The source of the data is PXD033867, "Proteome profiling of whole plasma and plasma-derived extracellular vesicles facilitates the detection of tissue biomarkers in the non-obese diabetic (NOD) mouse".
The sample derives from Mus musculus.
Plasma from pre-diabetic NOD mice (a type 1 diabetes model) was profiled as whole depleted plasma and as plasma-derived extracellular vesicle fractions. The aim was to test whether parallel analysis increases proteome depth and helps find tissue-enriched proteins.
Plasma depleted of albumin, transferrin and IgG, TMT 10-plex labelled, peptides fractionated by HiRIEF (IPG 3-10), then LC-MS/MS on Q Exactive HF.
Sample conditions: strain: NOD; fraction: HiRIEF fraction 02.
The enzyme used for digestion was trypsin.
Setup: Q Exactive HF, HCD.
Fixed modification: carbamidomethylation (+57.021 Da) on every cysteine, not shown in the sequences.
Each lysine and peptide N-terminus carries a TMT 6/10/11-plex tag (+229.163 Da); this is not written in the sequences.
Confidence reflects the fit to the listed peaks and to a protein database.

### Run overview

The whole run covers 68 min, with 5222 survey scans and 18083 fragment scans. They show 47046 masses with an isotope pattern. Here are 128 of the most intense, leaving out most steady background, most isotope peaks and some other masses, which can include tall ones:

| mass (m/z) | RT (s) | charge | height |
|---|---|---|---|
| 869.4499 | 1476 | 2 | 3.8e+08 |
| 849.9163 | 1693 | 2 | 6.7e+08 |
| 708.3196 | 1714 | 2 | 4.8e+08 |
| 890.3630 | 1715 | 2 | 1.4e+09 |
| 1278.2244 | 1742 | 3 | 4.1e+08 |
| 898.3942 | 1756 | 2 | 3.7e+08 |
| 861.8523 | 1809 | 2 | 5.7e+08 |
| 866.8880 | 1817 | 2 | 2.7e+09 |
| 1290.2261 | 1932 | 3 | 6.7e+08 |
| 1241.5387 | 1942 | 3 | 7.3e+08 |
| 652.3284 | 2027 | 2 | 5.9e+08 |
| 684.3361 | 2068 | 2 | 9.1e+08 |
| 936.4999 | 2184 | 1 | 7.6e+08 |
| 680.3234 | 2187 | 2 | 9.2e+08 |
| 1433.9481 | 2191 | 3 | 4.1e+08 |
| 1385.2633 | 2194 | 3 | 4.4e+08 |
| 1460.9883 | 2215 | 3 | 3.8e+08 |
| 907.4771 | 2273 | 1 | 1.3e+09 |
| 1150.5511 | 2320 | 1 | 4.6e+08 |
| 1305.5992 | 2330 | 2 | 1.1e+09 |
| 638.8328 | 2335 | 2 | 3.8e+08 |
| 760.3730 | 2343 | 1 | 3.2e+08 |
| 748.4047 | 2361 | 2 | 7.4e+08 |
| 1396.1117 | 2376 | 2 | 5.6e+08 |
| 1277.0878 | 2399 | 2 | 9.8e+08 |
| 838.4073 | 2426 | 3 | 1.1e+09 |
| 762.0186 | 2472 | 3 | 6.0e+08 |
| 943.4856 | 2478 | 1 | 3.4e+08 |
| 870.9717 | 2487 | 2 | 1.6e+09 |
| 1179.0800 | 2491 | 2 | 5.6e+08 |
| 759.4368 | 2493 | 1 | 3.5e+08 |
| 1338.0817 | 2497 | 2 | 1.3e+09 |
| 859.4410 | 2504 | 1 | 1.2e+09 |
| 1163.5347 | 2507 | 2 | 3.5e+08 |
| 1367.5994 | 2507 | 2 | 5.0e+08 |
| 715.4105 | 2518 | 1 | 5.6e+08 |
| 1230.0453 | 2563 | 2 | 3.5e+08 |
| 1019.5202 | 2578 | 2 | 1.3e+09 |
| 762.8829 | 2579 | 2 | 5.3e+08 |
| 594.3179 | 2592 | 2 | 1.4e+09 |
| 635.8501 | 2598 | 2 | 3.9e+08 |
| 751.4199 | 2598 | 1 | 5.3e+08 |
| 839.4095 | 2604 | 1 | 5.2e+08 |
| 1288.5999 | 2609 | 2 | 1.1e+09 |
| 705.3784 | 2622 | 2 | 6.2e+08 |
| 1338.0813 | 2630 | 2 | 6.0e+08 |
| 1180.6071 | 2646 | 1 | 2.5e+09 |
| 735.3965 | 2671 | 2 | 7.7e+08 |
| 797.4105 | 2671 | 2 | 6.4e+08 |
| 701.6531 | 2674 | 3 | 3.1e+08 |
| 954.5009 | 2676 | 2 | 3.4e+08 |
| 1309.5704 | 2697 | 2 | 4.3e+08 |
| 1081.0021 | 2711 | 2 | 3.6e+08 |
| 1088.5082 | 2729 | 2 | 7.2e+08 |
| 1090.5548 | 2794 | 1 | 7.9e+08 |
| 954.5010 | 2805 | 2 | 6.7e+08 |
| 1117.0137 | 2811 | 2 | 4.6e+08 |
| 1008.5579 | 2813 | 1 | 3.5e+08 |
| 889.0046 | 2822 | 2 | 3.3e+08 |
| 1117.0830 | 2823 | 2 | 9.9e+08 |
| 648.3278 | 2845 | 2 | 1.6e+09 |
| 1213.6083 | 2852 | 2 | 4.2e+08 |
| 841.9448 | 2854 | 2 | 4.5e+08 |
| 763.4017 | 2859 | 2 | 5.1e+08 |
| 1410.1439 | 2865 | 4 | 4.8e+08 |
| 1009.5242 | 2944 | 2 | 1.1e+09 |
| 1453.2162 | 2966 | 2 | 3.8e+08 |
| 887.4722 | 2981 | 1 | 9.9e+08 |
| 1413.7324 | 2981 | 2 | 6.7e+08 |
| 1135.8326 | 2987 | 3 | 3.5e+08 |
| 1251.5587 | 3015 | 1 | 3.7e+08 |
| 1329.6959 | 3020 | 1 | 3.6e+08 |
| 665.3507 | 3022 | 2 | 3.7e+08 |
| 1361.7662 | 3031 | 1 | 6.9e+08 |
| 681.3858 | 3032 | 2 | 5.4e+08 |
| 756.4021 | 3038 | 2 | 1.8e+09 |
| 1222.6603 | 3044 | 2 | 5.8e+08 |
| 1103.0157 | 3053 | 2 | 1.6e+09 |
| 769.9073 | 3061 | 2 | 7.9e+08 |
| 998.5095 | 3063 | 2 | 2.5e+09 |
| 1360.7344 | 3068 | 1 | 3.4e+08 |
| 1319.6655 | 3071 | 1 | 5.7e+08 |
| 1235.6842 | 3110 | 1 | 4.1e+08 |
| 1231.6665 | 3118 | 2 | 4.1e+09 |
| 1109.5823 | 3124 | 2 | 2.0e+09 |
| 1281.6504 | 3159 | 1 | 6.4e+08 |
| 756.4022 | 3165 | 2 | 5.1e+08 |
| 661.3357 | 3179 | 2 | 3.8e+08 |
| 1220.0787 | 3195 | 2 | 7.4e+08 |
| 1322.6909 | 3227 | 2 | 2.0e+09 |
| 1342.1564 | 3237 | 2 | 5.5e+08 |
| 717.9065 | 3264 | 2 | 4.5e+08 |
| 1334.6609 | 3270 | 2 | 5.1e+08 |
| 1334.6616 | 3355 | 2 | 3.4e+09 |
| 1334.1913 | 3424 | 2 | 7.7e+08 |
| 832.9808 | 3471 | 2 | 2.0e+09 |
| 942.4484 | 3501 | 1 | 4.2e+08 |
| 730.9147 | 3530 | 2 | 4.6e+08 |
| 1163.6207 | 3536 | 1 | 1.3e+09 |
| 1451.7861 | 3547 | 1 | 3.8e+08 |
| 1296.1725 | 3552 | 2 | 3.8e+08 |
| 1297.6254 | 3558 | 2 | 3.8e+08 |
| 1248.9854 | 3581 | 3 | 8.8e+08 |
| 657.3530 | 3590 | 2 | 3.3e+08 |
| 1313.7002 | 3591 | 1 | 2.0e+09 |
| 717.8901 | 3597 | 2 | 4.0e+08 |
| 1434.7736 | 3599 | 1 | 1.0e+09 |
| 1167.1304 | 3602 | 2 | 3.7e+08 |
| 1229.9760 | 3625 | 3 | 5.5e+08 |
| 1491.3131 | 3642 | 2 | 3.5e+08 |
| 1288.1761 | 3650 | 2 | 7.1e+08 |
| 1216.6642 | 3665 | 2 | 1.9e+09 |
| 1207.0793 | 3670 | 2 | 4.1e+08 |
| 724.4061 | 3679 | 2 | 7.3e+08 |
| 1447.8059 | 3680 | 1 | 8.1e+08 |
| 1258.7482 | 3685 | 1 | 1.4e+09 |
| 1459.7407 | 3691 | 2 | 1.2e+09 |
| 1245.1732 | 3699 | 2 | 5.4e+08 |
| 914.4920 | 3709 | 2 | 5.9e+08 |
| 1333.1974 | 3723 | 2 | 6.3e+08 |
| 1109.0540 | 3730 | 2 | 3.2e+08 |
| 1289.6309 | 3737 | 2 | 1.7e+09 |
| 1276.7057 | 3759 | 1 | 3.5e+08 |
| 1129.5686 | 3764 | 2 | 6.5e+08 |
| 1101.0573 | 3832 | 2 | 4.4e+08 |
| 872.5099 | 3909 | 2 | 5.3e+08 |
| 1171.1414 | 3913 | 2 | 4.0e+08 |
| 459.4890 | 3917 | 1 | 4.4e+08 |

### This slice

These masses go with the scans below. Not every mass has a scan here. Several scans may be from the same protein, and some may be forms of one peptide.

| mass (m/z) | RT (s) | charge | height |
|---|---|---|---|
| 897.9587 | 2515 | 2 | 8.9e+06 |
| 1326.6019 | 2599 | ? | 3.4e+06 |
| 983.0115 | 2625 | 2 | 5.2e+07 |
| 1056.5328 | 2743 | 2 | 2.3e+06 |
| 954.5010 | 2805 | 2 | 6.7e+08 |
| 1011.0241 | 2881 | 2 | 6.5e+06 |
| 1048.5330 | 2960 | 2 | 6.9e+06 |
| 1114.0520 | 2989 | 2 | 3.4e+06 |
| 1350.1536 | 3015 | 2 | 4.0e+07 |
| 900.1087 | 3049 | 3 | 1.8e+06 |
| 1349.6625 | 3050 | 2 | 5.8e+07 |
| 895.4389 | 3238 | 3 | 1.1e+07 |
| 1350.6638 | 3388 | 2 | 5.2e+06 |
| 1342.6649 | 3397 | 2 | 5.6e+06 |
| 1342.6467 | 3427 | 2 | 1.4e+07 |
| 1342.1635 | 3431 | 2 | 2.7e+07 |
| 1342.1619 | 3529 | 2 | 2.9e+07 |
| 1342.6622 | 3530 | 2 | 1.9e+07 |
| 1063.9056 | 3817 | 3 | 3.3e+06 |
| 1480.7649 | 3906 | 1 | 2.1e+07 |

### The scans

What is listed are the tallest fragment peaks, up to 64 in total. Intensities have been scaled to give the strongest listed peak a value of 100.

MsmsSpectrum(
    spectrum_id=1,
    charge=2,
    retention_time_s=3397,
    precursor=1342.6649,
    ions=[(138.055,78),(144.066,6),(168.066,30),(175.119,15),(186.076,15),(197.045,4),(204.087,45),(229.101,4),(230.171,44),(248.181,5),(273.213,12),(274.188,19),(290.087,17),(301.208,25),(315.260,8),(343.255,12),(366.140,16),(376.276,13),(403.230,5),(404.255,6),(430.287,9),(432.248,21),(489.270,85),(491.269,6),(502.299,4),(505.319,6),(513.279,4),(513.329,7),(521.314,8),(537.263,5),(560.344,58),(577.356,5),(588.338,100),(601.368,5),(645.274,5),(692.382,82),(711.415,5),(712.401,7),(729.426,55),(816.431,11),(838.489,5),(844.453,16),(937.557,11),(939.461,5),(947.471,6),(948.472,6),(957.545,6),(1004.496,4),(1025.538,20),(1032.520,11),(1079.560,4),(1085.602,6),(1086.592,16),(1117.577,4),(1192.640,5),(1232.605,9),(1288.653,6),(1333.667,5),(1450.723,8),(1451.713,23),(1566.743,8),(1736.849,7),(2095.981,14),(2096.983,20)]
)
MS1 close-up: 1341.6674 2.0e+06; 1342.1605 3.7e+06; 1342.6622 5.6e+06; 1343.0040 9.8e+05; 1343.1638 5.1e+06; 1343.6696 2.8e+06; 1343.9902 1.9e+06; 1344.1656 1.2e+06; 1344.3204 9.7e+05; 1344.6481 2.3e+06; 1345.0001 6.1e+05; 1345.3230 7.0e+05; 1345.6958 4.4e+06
Peak identities: [(175.12, "y1"), (229.10, "internal-PM"), (230.17, "whole tag"), (273.21, "a1"), (274.19, "y2"), (301.21, "b1"), (403.23, "y3"), (404.26, "a2"), (432.25, "b2"), (489.27, "b3"), (502.30, "y4"), (560.34, "a4"), (588.34, "b4"), (601.37, "y5"), (645.27, "internal-PMMGLD"), (711.42, "y6-H2O"), (712.40, "y6-NH3"), (729.43, "y6"), (816.43, "b6"), (844.45, "y7"), (947.47, "b7"), (948.47, "b7 isotope"), (957.55, "y8"), (1004.50, "b8"), (1117.58, "b9"), (1232.61, "b10"), (1451.71, "y12"), (1566.74, "y13"), (1736.85, "y15"), (2095.98, "y18"), (2096.98, "y18 isotope")]
Putative IDs:
1) AMGVPMMGLDYSDEIN[Deamidated]QVVEVR isolated at M+1 90%
Protein: Pregnancy zone protein (Pzp, Q61838)

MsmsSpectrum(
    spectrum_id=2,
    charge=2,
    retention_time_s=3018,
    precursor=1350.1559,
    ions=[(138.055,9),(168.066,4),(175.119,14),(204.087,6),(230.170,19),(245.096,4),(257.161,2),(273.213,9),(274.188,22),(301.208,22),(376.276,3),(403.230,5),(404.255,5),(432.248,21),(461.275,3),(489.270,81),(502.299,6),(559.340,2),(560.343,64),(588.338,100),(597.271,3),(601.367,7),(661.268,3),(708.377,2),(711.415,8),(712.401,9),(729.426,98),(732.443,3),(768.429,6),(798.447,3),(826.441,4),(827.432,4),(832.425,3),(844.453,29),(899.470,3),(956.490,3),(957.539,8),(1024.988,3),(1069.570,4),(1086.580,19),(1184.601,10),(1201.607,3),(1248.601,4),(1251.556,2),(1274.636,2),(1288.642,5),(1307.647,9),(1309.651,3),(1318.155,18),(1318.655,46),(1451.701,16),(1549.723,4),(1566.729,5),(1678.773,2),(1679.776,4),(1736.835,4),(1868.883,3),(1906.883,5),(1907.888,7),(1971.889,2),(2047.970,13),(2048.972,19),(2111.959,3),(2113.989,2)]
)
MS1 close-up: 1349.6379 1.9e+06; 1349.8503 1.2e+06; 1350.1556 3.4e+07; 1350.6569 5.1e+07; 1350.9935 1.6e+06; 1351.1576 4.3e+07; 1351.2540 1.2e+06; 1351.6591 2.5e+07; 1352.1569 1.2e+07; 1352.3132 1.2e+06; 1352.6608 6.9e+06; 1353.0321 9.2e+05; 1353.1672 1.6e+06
Peak identities: [(175.12, "y1"), (230.17, "whole tag"), (245.10, "internal-PM[Oxidation]"), (257.16, "y2-NH3"), (273.21, "a1"), (274.19, "y2"), (301.21, "b1"), (403.23, "y3"), (404.26, "a2"), (432.25, "b2"), (461.28, "a3"), (489.27, "b3"), (502.30, "y4"), (560.34, "a4"), (588.34, "b4"), (601.37, "y5"), (661.27, "internal-PM[Oxidation]MGLD"), (711.42, "y6-H2O"), (712.40, "y6-NH3"), (729.43, "y6"), (768.43, "b6-CH4SO"), (826.44, "y7-H2O"), (827.43, "y7-NH3"), (832.43, "b6"), (844.45, "y7"), (899.47, "b7-CH4SO"), (956.49, "b8-CH4SO"), (957.54, "y8"), (1069.57, "b9-CH4SO"), (1086.58, "y9"), (1184.60, "b10-CH4SO"), (1201.61, "y10"), (1248.60, "b10"), (1288.64, "y11"), (1318.16, "prec-CH4SO(2+)"), (1318.66, "prec-CH4SO(2+) isotope"), (1451.70, "y12"), (1549.72, "b13-CH4SO"), (1566.73, "y13"), (1678.77, "b14-CH4SO"), (1679.78, "b14-CH4SO isotope"), (1736.84, "y15"), (1906.88, "b16-CH4SO"), (1907.89, "b16-CH4SO isotope"), (2047.97, "y18-CH4SO"), (2048.97, "y18-CH4SO isotope"), (2111.96, "y18")]
Putative IDs:
1) AMGVPM[Oxidation]MGLDYSDEIN[Deamidated]QVVEVR 95%
Protein: Pregnancy zone protein (Pzp, Q61838)

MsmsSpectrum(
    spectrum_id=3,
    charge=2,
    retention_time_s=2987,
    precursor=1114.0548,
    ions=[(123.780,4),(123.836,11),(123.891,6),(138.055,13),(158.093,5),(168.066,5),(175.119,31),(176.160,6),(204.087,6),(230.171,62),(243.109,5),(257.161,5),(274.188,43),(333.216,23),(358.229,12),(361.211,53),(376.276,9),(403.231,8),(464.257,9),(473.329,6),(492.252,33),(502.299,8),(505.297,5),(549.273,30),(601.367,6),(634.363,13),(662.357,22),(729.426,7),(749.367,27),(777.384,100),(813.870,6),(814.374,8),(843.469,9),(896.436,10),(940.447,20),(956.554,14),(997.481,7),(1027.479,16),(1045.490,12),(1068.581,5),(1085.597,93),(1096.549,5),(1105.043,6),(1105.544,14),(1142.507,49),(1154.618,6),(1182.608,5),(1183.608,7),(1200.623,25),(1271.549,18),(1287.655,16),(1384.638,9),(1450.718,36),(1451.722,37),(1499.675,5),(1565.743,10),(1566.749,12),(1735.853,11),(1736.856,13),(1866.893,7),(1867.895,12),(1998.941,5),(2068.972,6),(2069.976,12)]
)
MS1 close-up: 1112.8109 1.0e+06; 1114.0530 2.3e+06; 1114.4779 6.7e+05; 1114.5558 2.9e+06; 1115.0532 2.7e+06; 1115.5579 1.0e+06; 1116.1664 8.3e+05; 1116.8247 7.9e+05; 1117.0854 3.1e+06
Relative to scan 2, the neutral mass is about 472.20 Da lighter. The peaks in common include scan 2's y1, y2, y3, y4, y5 and y6.
Peak identities: [(158.09, "y1-NH3"), (175.12, "y1"), (230.17, "whole tag"), (243.11, "internal-NQ"), (257.16, "y2-NH3"), (274.19, "y2"), (333.22, "a1"), (361.21, "b1"), (403.23, "y3"), (464.26, "a2"), (492.25, "b2"), (502.30, "y4"), (549.27, "b3"), (601.37, "y5"), (634.36, "a4"), (662.36, "b4"), (729.43, "y6"), (777.38, "b5"), (843.47, "y7"), (940.45, "b6"), (956.55, "y8"), (1027.48, "b7"), (1085.60, "y9"), (1105.04, "prec-H2O(2+)"), (1105.54, "prec-NH3(2+)"), (1142.51, "b8"), (1182.61, "y10-H2O"), (1183.61, "y10-H2O isotope"), (1200.62, "y10"), (1271.55, "b9"), (1287.66, "y11"), (1384.64, "b10"), (1450.72, "y12"), (1451.72, "y12 isotope"), (1565.74, "y13"), (1566.75, "y13 isotope"), (1735.85, "y15"), (1736.86, "y15 isotope"), (1866.89, "y16"), (1867.90, "y16 isotope")]
Putative IDs:
1) MMGLDYSDEINQVVEVR 99%
Protein: Pregnancy zone protein (Pzp, Q61838)

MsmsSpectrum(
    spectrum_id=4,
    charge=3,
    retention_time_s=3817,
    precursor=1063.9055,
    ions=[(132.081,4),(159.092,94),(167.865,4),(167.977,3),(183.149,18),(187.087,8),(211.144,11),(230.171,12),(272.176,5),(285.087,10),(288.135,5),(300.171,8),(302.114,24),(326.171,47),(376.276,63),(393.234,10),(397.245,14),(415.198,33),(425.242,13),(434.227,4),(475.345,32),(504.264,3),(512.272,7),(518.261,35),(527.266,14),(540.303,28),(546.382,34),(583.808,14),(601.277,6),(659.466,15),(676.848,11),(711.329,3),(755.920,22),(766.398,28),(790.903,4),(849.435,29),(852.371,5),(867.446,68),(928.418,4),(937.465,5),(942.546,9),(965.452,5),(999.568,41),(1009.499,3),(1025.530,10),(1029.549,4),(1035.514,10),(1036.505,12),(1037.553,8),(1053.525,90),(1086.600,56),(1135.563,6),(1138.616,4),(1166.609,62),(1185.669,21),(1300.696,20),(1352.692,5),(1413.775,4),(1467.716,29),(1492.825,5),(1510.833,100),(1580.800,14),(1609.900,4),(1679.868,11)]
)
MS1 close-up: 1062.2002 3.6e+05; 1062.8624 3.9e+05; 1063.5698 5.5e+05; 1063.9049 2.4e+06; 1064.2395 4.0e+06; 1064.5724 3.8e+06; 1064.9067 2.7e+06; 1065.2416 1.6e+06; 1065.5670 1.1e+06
Peak identities: [(159.09, "imm W"), (183.15, "internal-PL-CO"), (211.14, "internal-PL"), (230.17, "whole tag"), (272.18, "internal-WI-CO"), (288.14, "internal-TW"), (300.17, "internal-WI"), (302.11, "internal-WD"), (326.17, "internal-PLD"), (376.28, "y1"), (393.23, "b1"), (415.20, "internal-IWD"), (425.24, "internal-DLVP"), (475.35, "y2"), (512.27, "internal-PLDVS"), (540.30, "b2"), (546.38, "y3"), (601.28, "internal-WIWD"), (659.47, "y4"), (755.92, "y13(2+)"), (766.40, "b4"), (849.44, "b5-H2O"), (867.45, "b5"), (942.55, "y7"), (999.57, "y8"), (1025.53, "a6"), (1035.51, "b6-H2O"), (1053.53, "b6"), (1086.60, "y9"), (1138.62, "a7"), (1166.61, "b7"), (1185.67, "y10"), (1300.70, "y11"), (1352.69, "b8"), (1413.78, "y12"), (1467.72, "b9"), (1492.83, "y13-H2O"), (1510.83, "y13"), (1580.80, "b10"), (1609.90, "y14"), (1679.87, "b11")]
Putative IDs:
1) YFPETWIWDLVPLDVSGD[Dehydrated]GELAVK 65%
2) YFPETWIWDLVPLDVSGDGE[Dehydrated]LAVK 25%
Protein: Pregnancy zone protein (Pzp, Q61838)

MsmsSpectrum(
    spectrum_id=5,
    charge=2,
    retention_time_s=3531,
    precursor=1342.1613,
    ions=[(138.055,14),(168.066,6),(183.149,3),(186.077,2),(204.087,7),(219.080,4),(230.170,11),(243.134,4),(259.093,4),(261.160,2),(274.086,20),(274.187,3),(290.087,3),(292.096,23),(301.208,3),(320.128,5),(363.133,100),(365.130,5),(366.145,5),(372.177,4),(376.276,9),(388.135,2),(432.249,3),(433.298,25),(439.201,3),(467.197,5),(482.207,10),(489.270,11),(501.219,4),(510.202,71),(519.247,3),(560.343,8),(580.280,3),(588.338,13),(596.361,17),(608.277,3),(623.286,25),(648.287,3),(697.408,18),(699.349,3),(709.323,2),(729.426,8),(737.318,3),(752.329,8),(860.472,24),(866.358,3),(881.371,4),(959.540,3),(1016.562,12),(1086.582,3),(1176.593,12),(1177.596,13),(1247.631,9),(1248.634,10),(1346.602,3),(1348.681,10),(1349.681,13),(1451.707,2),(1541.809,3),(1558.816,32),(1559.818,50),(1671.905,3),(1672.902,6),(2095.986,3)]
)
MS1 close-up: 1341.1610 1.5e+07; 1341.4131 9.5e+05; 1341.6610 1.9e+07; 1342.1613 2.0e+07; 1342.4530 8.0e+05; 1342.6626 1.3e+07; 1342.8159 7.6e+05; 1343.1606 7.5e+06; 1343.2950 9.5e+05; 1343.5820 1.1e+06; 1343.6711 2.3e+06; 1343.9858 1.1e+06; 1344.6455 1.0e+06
Relative to scan 2, the neutral mass is about 15.99 Da lighter. Shared peaks include that scan's b1, b2, b3, b4, y2, y6, y9 and y12. Shifted by that mass: that scan's y18 to 2095.99.
Peak identities: [(230.17, "whole tag"), (274.19, "y2"), (301.21, "b1"), (432.25, "b2"), (489.27, "b3"), (560.34, "a4"), (588.34, "b4"), (729.43, "y6"), (1086.58, "y9"), (1451.71, "y12"), (2095.99, "y18")]
Putative IDs:
1) AMGVPMMGLDYSDEIN[Deamidated]QVVEVR 70%
Protein: Pregnancy zone protein (Pzp, Q61838), if the peptide is right

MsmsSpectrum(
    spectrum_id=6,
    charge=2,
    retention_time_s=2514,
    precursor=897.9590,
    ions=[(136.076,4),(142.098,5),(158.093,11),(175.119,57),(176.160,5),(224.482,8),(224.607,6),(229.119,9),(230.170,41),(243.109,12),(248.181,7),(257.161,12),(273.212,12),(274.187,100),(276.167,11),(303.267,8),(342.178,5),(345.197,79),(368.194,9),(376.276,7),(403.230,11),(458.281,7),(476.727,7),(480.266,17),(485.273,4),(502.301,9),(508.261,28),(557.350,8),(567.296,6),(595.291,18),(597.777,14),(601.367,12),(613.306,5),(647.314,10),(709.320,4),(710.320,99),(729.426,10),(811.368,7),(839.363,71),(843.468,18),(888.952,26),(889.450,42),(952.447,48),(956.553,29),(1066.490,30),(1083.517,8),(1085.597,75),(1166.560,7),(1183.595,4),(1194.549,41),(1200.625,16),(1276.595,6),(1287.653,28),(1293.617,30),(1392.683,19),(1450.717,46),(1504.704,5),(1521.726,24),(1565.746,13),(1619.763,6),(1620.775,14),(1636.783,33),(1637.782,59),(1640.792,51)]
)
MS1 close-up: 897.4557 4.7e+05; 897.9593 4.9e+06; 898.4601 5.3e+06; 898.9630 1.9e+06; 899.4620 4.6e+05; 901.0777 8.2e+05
Relative to scan 3, the neutral mass is about 432.19 Da lighter. The peaks in common include that scan's y5, y6, y7, y8, y9, y10, y11 and y12. Moved by the same mass: that scan's b5 to 345.20 (b1 here), b6 to 508.26 (b2 here), b7 to 595.29 (b3 here), b8 to 710.32 (b4 here), b9 to 839.36 (b5 here).
Peak identities: [(136.08, "imm Y"), (158.09, "y1-NH3"), (175.12, "y1"), (229.12, "internal-VE"), (230.17, "whole tag"), (243.11, "internal-NQ"), (257.16, "y2-NH3"), (274.19, "y2"), (342.18, "internal-NQV"), (345.20, "b1"), (403.23, "y3"), (480.27, "a2"), (485.27, "y4-NH3"), (502.30, "y4"), (508.26, "b2"), (567.30, "a3"), (595.29, "b3"), (601.37, "y5"), (710.32, "b4"), (729.43, "y6"), (811.37, "a5"), (839.36, "b5"), (843.47, "y7"), (888.95, "prec-H2O(2+)"), (889.45, "prec-NH3(2+)"), (952.45, "b6"), (956.55, "y8"), (1066.49, "b7"), (1085.60, "y9"), (1166.56, "a8"), (1183.60, "y10-NH3"), (1194.55, "b8"), (1200.63, "y10"), (1276.60, "b9-NH3"), (1287.65, "y11"), (1293.62, "b9"), (1392.68, "b10"), (1450.72, "y12"), (1504.70, "b11-NH3"), (1521.73, "b11")]
Putative IDs:
1) DYSDEINQVVEVR 99%
Protein: Pregnancy zone protein (Pzp, Q61838)

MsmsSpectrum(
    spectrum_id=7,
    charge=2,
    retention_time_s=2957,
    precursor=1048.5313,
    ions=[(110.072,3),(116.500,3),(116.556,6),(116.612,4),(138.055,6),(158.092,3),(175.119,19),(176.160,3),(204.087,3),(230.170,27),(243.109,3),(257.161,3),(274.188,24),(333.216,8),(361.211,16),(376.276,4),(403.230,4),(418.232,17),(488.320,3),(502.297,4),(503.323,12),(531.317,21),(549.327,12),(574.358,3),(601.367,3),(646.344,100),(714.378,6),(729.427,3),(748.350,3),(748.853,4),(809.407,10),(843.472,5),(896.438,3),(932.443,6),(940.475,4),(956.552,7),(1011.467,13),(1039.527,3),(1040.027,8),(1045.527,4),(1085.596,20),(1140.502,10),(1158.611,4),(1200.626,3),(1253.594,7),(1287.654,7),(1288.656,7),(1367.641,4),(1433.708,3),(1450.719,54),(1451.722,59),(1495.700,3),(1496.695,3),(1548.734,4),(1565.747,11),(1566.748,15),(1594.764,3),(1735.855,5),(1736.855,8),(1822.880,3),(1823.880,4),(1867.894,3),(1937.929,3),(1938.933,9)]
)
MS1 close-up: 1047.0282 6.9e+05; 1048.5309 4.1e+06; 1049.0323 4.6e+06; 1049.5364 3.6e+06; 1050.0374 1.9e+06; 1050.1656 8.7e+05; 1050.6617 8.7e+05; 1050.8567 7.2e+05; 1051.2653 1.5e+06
Against scan 3, this peptide measures about 131.05 Da lighter. The peaks in common include scan 3's y7, y8, y9, y10, y11, y12, y13 and y15. Moved by the same mass: scan 3's b3 to 418.23 (b2 here), b4 to 531.32 (b3 here), b5 to 646.34 (b4 here), b6 to 809.41 (b5 here), b7 to 896.44 (b6 here).
Peak identities: [(158.09, "y1-NH3"), (175.12, "y1"), (230.17, "whole tag"), (243.11, "internal-NQ"), (257.16, "y2-NH3"), (274.19, "y2"), (333.22, "a1"), (361.21, "b1"), (403.23, "y3"), (418.23, "b2"), (502.30, "y4"), (503.32, "a3"), (531.32, "b3"), (601.37, "y5"), (646.34, "b4"), (729.43, "y6"), (809.41, "b5"), (843.47, "y7"), (896.44, "b6"), (956.55, "y8"), (1011.47, "b7"), (1039.53, "prec-H2O(2+)"), (1040.03, "prec-NH3(2+)"), (1085.60, "y9"), (1140.50, "b8"), (1200.63, "y10"), (1253.59, "b9"), (1287.65, "y11"), (1288.66, "y11 isotope"), (1367.64, "b10"), (1450.72, "y12"), (1451.72, "y12 isotope"), (1495.70, "b11"), (1496.70, "b11 isotope"), (1565.75, "y13"), (1566.75, "y13 isotope"), (1594.76, "b12"), (1735.86, "y15"), (1736.86, "y15 isotope"), (1822.88, "b14"), (1823.88, "b14 isotope")]
Putative IDs:
1) MGLDYSDEINQVVEVR 99%
Protein: Pregnancy zone protein (Pzp, Q61838)

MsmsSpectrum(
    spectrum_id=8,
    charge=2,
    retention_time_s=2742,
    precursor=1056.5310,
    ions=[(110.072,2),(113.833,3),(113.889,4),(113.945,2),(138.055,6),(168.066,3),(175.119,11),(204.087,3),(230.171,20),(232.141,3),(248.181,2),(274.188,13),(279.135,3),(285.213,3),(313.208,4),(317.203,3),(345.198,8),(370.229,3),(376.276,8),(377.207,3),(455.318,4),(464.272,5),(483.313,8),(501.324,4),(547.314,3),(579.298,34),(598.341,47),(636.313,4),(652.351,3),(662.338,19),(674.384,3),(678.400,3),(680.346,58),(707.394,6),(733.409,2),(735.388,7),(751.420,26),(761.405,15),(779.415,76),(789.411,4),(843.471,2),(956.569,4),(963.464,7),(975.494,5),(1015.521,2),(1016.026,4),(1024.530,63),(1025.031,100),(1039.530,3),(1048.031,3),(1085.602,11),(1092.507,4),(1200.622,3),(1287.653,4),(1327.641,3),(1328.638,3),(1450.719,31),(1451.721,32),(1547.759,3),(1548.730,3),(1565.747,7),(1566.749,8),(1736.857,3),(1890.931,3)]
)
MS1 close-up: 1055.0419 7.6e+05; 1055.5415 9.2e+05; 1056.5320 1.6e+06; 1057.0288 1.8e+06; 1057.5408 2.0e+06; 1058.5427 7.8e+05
Relative to scan 7, this peptide measures about 16.00 Da heavier. Shared peaks include scan 7's y1, y2, y7, y9, y10, y11, y12 and y13. Shifted by that mass: that scan's b1 to 377.21, b3 to 547.31, b4 to 662.34.
Peak identities: [(175.12, "y1"), (230.17, "whole tag"), (274.19, "y2"), (370.23, "b2-CH4SO"), (377.21, "b1"), (483.31, "b3-CH4SO"), (547.31, "b3"), (598.34, "b4-CH4SO"), (662.34, "b4"), (761.41, "b5-CH4SO"), (843.47, "y7"), (963.46, "b7-CH4SO"), (1024.53, "prec-CH4SO(2+)"), (1025.03, "prec-CH4SO(2+) isotope"), (1085.60, "y9"), (1092.51, "b8-CH4SO"), (1200.62, "y10"), (1287.65, "y11"), (1450.72, "y12"), (1451.72, "y12 isotope"), (1548.73, "y13-NH3"), (1565.75, "y13"), (1566.75, "y13 isotope")]
Putative IDs:
1) M[Oxidation]GLDYSDEINQVVEVR 99%
Protein: Pregnancy zone protein (Pzp, Q61838)

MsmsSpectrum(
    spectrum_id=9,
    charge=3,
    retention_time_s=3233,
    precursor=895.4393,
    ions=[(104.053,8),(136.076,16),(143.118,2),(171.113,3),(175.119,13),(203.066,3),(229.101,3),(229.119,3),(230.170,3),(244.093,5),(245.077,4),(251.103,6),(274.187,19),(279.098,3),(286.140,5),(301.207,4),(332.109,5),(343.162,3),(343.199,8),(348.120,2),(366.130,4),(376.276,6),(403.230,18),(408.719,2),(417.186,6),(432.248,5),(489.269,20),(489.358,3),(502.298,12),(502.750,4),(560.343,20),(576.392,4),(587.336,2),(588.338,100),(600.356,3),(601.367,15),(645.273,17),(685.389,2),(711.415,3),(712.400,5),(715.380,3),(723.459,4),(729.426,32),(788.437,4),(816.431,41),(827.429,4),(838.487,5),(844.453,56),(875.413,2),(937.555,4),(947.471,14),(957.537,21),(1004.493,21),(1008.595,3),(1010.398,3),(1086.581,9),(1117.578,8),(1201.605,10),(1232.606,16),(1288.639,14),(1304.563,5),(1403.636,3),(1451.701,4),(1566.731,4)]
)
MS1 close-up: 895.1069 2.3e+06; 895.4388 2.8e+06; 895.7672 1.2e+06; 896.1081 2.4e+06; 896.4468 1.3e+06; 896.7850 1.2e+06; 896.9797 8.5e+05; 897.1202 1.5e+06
Peak identities: [(104.05, "imm M"), (136.08, "imm Y"), (143.12, "internal-GL-CO"), (171.11, "internal-GL"), (175.12, "y1"), (203.07, "internal-SD"), (229.10, "internal-PM"), (229.12, "internal-LD"), (230.17, "whole tag"), (244.09, "internal-N[Deamidated]Q"), (245.08, "internal-DE"), (251.10, "internal-YS"), (274.19, "y2"), (279.10, "internal-DY"), (286.14, "internal-GLD"), (301.21, "b1"), (332.11, "internal-SDE"), (343.16, "internal-N[Deamidated]QV"), (348.12, "internal-DYS-H2O"), (366.13, "internal-DYS"), (403.23, "y3"), (432.25, "b2"), (489.27, "b3"), (502.30, "y4"), (560.34, "a4"), (588.34, "b4"), (601.37, "y5"), (645.27, "internal-PMMGLD"), (685.39, "b5"), (711.42, "y6-H2O"), (712.40, "y6-NH3"), (729.43, "y6"), (788.44, "a6"), (816.43, "b6"), (827.43, "y7-NH3"), (844.45, "y7"), (947.47, "b7"), (957.54, "y8"), (1004.49, "b8"), (1086.58, "y9"), (1117.58, "b9"), (1201.61, "y10"), (1232.61, "b10"), (1288.64, "y11"), (1451.70, "y12"), (1566.73, "y13")]
Putative IDs:
1) AMGVPMMGLDYSDEIN[Deamidated]QVVEVR isolated at M+1 90%
Protein: Pregnancy zone protein (Pzp, Q61838)

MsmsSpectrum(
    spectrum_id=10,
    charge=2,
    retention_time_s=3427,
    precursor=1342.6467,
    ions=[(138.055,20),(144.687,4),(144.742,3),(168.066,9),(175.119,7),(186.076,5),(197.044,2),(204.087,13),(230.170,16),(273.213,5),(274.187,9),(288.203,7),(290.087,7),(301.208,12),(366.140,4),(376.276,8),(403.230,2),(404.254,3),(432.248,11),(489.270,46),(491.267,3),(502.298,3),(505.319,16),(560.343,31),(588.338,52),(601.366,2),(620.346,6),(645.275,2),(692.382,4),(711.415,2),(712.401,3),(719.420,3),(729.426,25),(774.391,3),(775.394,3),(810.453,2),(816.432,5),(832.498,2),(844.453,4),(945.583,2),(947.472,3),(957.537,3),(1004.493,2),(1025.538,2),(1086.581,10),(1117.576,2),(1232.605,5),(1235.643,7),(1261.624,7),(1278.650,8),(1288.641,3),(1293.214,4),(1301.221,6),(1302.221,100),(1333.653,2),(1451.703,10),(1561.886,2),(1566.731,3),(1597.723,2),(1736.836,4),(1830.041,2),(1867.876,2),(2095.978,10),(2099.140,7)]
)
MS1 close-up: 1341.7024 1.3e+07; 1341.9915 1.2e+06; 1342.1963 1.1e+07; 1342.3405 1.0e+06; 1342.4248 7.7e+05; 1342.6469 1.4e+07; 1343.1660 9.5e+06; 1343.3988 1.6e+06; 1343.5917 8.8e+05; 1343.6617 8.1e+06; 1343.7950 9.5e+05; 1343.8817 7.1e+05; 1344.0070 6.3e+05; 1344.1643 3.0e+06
Peak identities: [(175.12, "y1"), (230.17, "whole tag"), (273.21, "a1"), (274.19, "y2"), (301.21, "b1"), (403.23, "y3"), (404.25, "a2"), (432.25, "b2"), (489.27, "b3"), (502.30, "y4"), (560.34, "a4"), (588.34, "b4"), (601.37, "y5"), (645.28, "internal-PMMGLD"), (711.42, "y6-H2O"), (712.40, "y6-NH3"), (729.43, "y6"), (816.43, "b6"), (844.45, "y7"), (947.47, "b7"), (957.54, "y8"), (1004.49, "b8"), (1086.58, "y9"), (1117.58, "b9"), (1232.61, "b10"), (1288.64, "y11"), (1451.70, "y12"), (1566.73, "y13"), (1597.72, "b13"), (1736.84, "y15"), (1867.88, "y16"), (2095.98, "y18")]
Putative IDs:
1) AMGVPMMGLDYSDEIN[Deamidated]QVVEVR isolated at M+1 90%
Protein: Pregnancy zone protein (Pzp, Q61838)

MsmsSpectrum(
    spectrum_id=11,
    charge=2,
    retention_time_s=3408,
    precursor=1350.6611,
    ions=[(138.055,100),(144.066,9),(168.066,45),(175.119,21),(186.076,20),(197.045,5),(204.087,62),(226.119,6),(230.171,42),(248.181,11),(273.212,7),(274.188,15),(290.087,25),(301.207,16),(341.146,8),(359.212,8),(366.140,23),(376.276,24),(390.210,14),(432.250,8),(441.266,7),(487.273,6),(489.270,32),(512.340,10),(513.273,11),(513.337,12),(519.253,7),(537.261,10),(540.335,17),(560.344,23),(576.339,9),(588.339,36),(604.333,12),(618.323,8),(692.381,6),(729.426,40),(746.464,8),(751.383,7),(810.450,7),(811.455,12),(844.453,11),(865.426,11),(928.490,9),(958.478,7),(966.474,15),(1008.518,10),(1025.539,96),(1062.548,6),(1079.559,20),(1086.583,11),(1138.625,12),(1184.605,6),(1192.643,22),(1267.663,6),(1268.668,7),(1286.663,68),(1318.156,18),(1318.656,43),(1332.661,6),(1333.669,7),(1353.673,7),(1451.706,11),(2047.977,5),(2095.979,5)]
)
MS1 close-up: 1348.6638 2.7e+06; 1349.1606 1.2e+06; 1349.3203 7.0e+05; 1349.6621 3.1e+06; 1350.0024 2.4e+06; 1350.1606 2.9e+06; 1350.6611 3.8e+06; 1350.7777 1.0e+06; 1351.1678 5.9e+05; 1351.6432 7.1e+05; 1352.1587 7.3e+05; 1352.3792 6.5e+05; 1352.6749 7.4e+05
Peak identities: [(175.12, "y1"), (230.17, "whole tag"), (273.21, "a1"), (274.19, "y2"), (301.21, "b1"), (432.25, "b2"), (489.27, "b3"), (560.34, "a4"), (588.34, "b4"), (729.43, "y6"), (844.45, "y7"), (1086.58, "y9"), (1184.61, "b10-CH4SO"), (1318.16, "prec-CH4SO(2+)"), (1318.66, "prec-CH4SO(2+) isotope"), (1451.71, "y12"), (2047.98, "y18-CH4SO")]
Putative IDs:
1) AMGVPM[Oxidation]MGLDYSDEIN[Deamidated]QVVEVR isolated at M+1 80%
Protein: Pregnancy zone protein (Pzp, Q61838), if the peptide is right

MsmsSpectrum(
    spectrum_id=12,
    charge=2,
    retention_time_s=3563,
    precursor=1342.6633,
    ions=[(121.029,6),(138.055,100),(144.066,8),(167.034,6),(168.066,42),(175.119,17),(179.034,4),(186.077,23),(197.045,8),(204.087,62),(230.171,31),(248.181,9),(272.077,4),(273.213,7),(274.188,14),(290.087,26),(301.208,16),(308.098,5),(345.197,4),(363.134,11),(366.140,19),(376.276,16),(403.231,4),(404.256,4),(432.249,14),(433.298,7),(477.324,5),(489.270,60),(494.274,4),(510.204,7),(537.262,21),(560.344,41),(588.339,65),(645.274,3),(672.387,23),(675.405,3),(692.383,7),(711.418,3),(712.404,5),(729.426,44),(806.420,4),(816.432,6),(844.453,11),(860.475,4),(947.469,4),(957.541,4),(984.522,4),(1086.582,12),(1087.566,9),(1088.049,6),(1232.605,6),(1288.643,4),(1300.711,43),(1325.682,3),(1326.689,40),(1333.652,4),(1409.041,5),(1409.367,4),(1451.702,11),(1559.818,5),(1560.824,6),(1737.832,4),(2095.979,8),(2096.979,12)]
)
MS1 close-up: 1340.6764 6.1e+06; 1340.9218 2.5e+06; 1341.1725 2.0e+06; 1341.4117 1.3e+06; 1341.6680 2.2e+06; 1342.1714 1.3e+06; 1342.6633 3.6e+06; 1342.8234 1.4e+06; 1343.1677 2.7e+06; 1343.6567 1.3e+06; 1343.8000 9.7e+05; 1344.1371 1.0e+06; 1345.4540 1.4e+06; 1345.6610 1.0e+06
Peak identities: [(175.12, "y1"), (230.17, "whole tag"), (273.21, "a1"), (274.19, "y2"), (301.21, "b1"), (403.23, "y3"), (404.26, "a2"), (432.25, "b2"), (489.27, "b3"), (560.34, "a4"), (588.34, "b4"), (645.27, "internal-PMMGLD"), (711.42, "y6-H2O"), (712.40, "y6-NH3"), (729.43, "y6"), (816.43, "b6"), (844.45, "y7"), (947.47, "b7"), (957.54, "y8"), (1086.58, "y9"), (1232.61, "b10"), (1288.64, "y11"), (1333.65, "prec-NH3(2+)"), (1451.70, "y12"), (2095.98, "y18"), (2096.98, "y18 isotope")]
Putative IDs:
1) AMGVPMMGLDYSDEIN[Deamidated]QVVEVR isolated at M+1 90%
Protein: Pregnancy zone protein (Pzp, Q61838)

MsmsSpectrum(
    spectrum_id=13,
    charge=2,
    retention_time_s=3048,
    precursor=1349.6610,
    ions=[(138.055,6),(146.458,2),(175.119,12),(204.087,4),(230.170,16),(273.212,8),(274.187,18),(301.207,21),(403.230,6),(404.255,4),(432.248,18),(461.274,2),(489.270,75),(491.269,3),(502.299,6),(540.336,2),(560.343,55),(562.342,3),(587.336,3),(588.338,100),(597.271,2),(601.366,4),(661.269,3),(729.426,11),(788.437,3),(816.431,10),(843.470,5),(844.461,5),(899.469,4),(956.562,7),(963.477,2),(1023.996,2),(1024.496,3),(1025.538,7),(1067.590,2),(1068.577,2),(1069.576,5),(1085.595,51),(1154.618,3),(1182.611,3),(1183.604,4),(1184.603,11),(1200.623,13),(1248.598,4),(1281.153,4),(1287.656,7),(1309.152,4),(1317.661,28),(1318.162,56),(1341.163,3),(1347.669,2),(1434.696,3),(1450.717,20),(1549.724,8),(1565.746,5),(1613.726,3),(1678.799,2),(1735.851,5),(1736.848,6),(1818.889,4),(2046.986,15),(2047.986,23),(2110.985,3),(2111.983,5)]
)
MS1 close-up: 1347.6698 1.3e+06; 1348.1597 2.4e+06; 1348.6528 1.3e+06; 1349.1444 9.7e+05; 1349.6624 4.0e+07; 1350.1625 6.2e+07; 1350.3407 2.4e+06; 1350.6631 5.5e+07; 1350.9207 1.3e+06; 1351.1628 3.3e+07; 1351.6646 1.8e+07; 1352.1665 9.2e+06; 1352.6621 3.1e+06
Relative to scan 2, the neutral mass is about 0.99 Da lighter. The peaks in common include that scan's b4, b10, y1, y2, y3, y4, y5 and y6. Moved by the same mass: scan 2's y7 to 843.47, y8 to 956.56, y9 to 1085.60, y10 to 1200.62, y11 to 1287.66.
Peak identities: [(175.12, "y1"), (230.17, "whole tag"), (273.21, "a1"), (274.19, "y2"), (301.21, "b1"), (403.23, "y3"), (404.26, "a2"), (432.25, "b2"), (461.27, "a3"), (489.27, "b3"), (502.30, "y4"), (560.34, "a4"), (588.34, "b4"), (601.37, "y5"), (661.27, "internal-PMM[Oxidation]GLD"), (729.43, "y6"), (788.44, "a6"), (816.43, "b6"), (843.47, "y7"), (899.47, "b7-CH4SO"), (956.56, "y8"), (1067.59, "y9-H2O"), (1068.58, "y9-NH3"), (1069.58, "b9-CH4SO"), (1085.60, "y9"), (1182.61, "y10-H2O"), (1183.60, "y10-NH3"), (1184.60, "b10-CH4SO"), (1200.62, "y10"), (1248.60, "b10"), (1287.66, "y11"), (1317.66, "prec-CH4SO(2+)"), (1318.16, "prec-CH4SO(2+) isotope"), (1347.67, "b11-CH4SO"), (1434.70, "b12-CH4SO"), (1450.72, "y12"), (1549.72, "b13-CH4SO"), (1565.75, "y13"), (1613.73, "b13"), (1735.85, "y15"), (1736.85, "y15 isotope"), (1818.89, "y16-CH4SO"), (2046.99, "y18-CH4SO"), (2047.99, "y18-CH4SO isotope"), (2110.99, "y18"), (2111.98, "y18 isotope")]
Putative IDs:
1) AMGVPMM[Oxidation]GLDYSDEINQVVEVR 95%
Protein: Pregnancy zone protein (Pzp, Q61838)

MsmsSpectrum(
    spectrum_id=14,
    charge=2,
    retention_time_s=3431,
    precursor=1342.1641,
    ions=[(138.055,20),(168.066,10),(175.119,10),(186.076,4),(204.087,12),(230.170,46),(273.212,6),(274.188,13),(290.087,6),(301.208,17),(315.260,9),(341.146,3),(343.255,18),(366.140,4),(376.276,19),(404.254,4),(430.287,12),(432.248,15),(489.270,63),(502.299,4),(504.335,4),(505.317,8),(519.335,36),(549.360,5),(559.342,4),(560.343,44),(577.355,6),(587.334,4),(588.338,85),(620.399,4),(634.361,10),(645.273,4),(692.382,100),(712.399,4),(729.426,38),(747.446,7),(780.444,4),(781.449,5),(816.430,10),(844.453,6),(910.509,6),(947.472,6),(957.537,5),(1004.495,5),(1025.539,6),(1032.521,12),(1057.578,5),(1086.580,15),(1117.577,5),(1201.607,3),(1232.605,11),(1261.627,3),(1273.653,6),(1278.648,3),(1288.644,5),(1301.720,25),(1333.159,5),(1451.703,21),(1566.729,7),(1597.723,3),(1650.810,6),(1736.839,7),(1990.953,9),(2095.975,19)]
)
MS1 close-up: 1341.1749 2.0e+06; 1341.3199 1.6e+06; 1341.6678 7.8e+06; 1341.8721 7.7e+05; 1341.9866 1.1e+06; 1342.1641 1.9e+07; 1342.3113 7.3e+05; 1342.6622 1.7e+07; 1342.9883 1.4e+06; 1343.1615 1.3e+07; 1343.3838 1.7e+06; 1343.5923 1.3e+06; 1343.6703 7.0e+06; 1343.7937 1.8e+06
Compared with scan 2, this peptide measures about 15.98 Da lighter. Shared peaks include scan 2's y7, y8, y9, y10, y11, y12, y13 and y15. Shifted by that mass: that scan's b6 to 816.43, b10 to 1232.61, y18 to 2095.98.
Peak identities: [(175.12, "y1"), (230.17, "whole tag"), (273.21, "a1"), (274.19, "y2"), (301.21, "b1"), (404.25, "a2"), (432.25, "b2"), (489.27, "b3"), (502.30, "y4"), (560.34, "a4"), (588.34, "b4"), (645.27, "internal-PMMGLD"), (712.40, "y6-NH3"), (729.43, "y6"), (816.43, "b6"), (844.45, "y7"), (947.47, "b7"), (957.54, "y8"), (1004.50, "b8"), (1086.58, "y9"), (1117.58, "b9"), (1201.61, "y10"), (1232.61, "b10"), (1288.64, "y11"), (1333.16, "prec-H2O(2+)"), (1451.70, "y12"), (1566.73, "y13"), (1597.72, "b13"), (1736.84, "y15"), (2095.98, "y18")]
Putative IDs:
1) AMGVPMMGLDYSDEIN[Deamidated]QVVEVR 90%
Protein: Pregnancy zone protein (Pzp, Q61838)

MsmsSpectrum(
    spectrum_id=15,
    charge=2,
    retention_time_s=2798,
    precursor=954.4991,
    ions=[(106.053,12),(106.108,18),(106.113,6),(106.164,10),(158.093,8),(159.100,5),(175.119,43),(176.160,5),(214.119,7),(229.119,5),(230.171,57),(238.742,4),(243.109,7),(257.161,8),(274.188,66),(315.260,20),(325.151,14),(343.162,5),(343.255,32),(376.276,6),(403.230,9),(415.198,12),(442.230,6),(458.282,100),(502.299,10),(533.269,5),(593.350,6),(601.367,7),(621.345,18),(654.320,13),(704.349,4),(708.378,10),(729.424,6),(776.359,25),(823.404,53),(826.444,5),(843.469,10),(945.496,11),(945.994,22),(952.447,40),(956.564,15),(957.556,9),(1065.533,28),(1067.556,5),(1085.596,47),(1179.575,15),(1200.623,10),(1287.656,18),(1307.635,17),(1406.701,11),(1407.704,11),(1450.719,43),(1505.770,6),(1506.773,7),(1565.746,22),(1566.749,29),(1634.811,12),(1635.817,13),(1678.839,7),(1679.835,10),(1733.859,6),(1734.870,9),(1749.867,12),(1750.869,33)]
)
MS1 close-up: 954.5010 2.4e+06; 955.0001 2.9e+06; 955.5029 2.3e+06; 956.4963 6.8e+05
Against scan 6, the neutral mass is about 113.08 Da heavier. Shared peaks include that scan's y4, y5, y6, y7, y9, y10, y11 and y12. Moved by the same mass: that scan's b1 to 458.28 (b2 here), b2 to 621.35 (b3 here), b3 to 708.38 (b4 here), b4 to 823.40 (b5 here), b5 to 952.45 (b6 here).
Peak identities: [(158.09, "y1-NH3"), (175.12, "y1"), (229.12, "internal-VE"), (230.17, "whole tag"), (243.11, "internal-NQ"), (257.16, "y2-NH3"), (274.19, "y2"), (315.26, "a1"), (343.26, "b1"), (403.23, "y3"), (458.28, "b2"), (502.30, "y4"), (593.35, "a3"), (601.37, "y5"), (621.35, "b3"), (708.38, "b4"), (729.42, "y6"), (823.40, "b5"), (826.44, "y7-NH3"), (843.47, "y7"), (945.50, "prec-H2O(2+)"), (945.99, "prec-NH3(2+)"), (952.45, "b6"), (1065.53, "b7"), (1085.60, "y9"), (1179.58, "b8"), (1200.62, "y10"), (1287.66, "y11"), (1307.64, "b9"), (1406.70, "b10"), (1407.70, "b10 isotope"), (1450.72, "y12"), (1505.77, "b11"), (1506.77, "b11 isotope"), (1565.75, "y13"), (1566.75, "y13 isotope"), (1634.81, "b12"), (1635.82, "b12 isotope")]
Putative IDs:
1) LDYSDEINQVVEVR 99%
Protein: Pregnancy zone protein (Pzp, Q61838)

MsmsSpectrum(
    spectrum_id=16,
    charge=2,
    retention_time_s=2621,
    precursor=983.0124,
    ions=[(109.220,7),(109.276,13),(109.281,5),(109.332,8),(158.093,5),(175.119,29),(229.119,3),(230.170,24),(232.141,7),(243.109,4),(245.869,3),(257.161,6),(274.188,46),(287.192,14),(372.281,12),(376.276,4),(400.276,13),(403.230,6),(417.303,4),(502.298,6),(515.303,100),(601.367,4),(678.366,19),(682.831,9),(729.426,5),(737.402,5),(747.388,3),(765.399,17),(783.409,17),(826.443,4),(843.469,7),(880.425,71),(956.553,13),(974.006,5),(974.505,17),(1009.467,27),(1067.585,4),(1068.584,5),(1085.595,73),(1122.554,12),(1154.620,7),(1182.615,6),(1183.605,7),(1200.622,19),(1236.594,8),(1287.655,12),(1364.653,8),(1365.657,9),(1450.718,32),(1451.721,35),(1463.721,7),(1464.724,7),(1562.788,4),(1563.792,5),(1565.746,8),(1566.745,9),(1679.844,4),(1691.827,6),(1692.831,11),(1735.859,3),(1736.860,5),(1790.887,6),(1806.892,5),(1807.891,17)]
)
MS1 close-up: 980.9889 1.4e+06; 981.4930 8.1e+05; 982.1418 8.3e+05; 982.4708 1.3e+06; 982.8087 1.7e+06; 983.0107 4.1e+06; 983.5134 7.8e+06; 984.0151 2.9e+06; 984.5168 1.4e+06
Compared with scan 15, this peptide measures about 57.03 Da heavier. Recurring here: that scan's y5, y6, y7, y9, y10, y11, y12 and y13. Shifted by that mass: scan 15's b1 to 400.28 (b2 here), b2 to 515.30 (b3 here), b3 to 678.37 (b4 here), b4 to 765.40 (b5 here), b5 to 880.43 (b6 here).
Peak identities: [(158.09, "y1-NH3"), (175.12, "y1"), (229.12, "internal-LD"), (230.17, "whole tag"), (243.11, "internal-NQ"), (257.16, "y2-NH3"), (274.19, "y2"), (287.19, "b1"), (372.28, "a2"), (400.28, "b2"), (403.23, "y3"), (502.30, "y4"), (515.30, "b3"), (601.37, "y5"), (678.37, "b4"), (729.43, "y6"), (737.40, "a5"), (747.39, "b5-H2O"), (765.40, "b5"), (826.44, "y7-NH3"), (843.47, "y7"), (880.43, "b6"), (956.55, "y8"), (974.01, "prec-H2O(2+)"), (974.51, "prec-NH3(2+)"), (1009.47, "b7"), (1067.59, "y9-H2O"), (1085.60, "y9"), (1122.55, "b8"), (1182.62, "y10-H2O"), (1183.61, "y10-NH3"), (1200.62, "y10"), (1236.59, "b9"), (1287.66, "y11"), (1364.65, "b10"), (1365.66, "b10 isotope"), (1450.72, "y12"), (1451.72, "y12 isotope"), (1463.72, "b11"), (1464.72, "b11 isotope"), (1562.79, "b12"), (1563.79, "b12 isotope"), (1565.75, "y13"), (1566.75, "y13 isotope"), (1691.83, "b13"), (1692.83, "b13 isotope"), (1790.89, "b14")]
Putative IDs:
1) GLDYSDEINQVVEVR 99%
Protein: Pregnancy zone protein (Pzp, Q61838)

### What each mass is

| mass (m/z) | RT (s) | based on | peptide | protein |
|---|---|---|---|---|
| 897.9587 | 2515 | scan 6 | DYSDEINQVVEVR | Pzp |
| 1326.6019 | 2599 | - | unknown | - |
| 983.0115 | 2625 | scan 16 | GLDYSDEINQVVEVR | Pzp |
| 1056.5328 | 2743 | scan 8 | M[Oxidation]GLDYSDEINQVVEVR | Pzp |
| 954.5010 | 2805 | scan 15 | LDYSDEINQVVEVR | Pzp |
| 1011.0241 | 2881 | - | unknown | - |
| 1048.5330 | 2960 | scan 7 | MGLDYSDEINQVVEVR | Pzp |
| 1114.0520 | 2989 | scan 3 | MMGLDYSDEINQVVEVR | Pzp |
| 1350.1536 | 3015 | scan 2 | AMGVPM[Oxidation]MGLDYSDEIN[Deamidated]QVVEVR | Pzp |
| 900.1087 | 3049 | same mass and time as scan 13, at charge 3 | AMGVPMM[Oxidation]GLDYSDEINQVVEVR | Pzp |
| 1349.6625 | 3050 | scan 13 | AMGVPMM[Oxidation]GLDYSDEINQVVEVR | Pzp |
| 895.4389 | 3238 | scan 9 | AMGVPMMGLDYSDEIN[Deamidated]QVVEVR isolated at M+1 | Pzp |
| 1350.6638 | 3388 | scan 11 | AMGVPM[Oxidation]MGLDYSDEIN[Deamidated]QVVEVR isolated at M+1 (uncertain) | Pzp, if the peptide is right |
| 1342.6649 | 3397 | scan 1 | AMGVPMMGLDYSDEIN[Deamidated]QVVEVR isolated at M+1 | Pzp |
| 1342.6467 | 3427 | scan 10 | AMGVPMMGLDYSDEIN[Deamidated]QVVEVR isolated at M+1 | Pzp |
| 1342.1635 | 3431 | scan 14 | AMGVPMMGLDYSDEIN[Deamidated]QVVEVR | Pzp |
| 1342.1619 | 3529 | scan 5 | AMGVPMMGLDYSDEIN[Deamidated]QVVEVR (uncertain) | Pzp, if the peptide is right |
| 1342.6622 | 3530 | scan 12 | AMGVPMMGLDYSDEIN[Deamidated]QVVEVR isolated at M+1 | Pzp |
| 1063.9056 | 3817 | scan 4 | YFPETWIWDLVPLDVSGD[Dehydrated]GELAVK (site uncertain) | Pzp |
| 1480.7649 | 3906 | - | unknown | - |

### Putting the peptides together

- Scans 1, 2, 3, 4, 6, 7, 8, 9, 10, 12, 13, 14, 15 and 16: 7 peptides of Pregnancy zone protein (Pzp, Q61838). These scans cover residues 719-740 and 746-769 of its 1495 residues. Scans 5 and 11 may belong here too.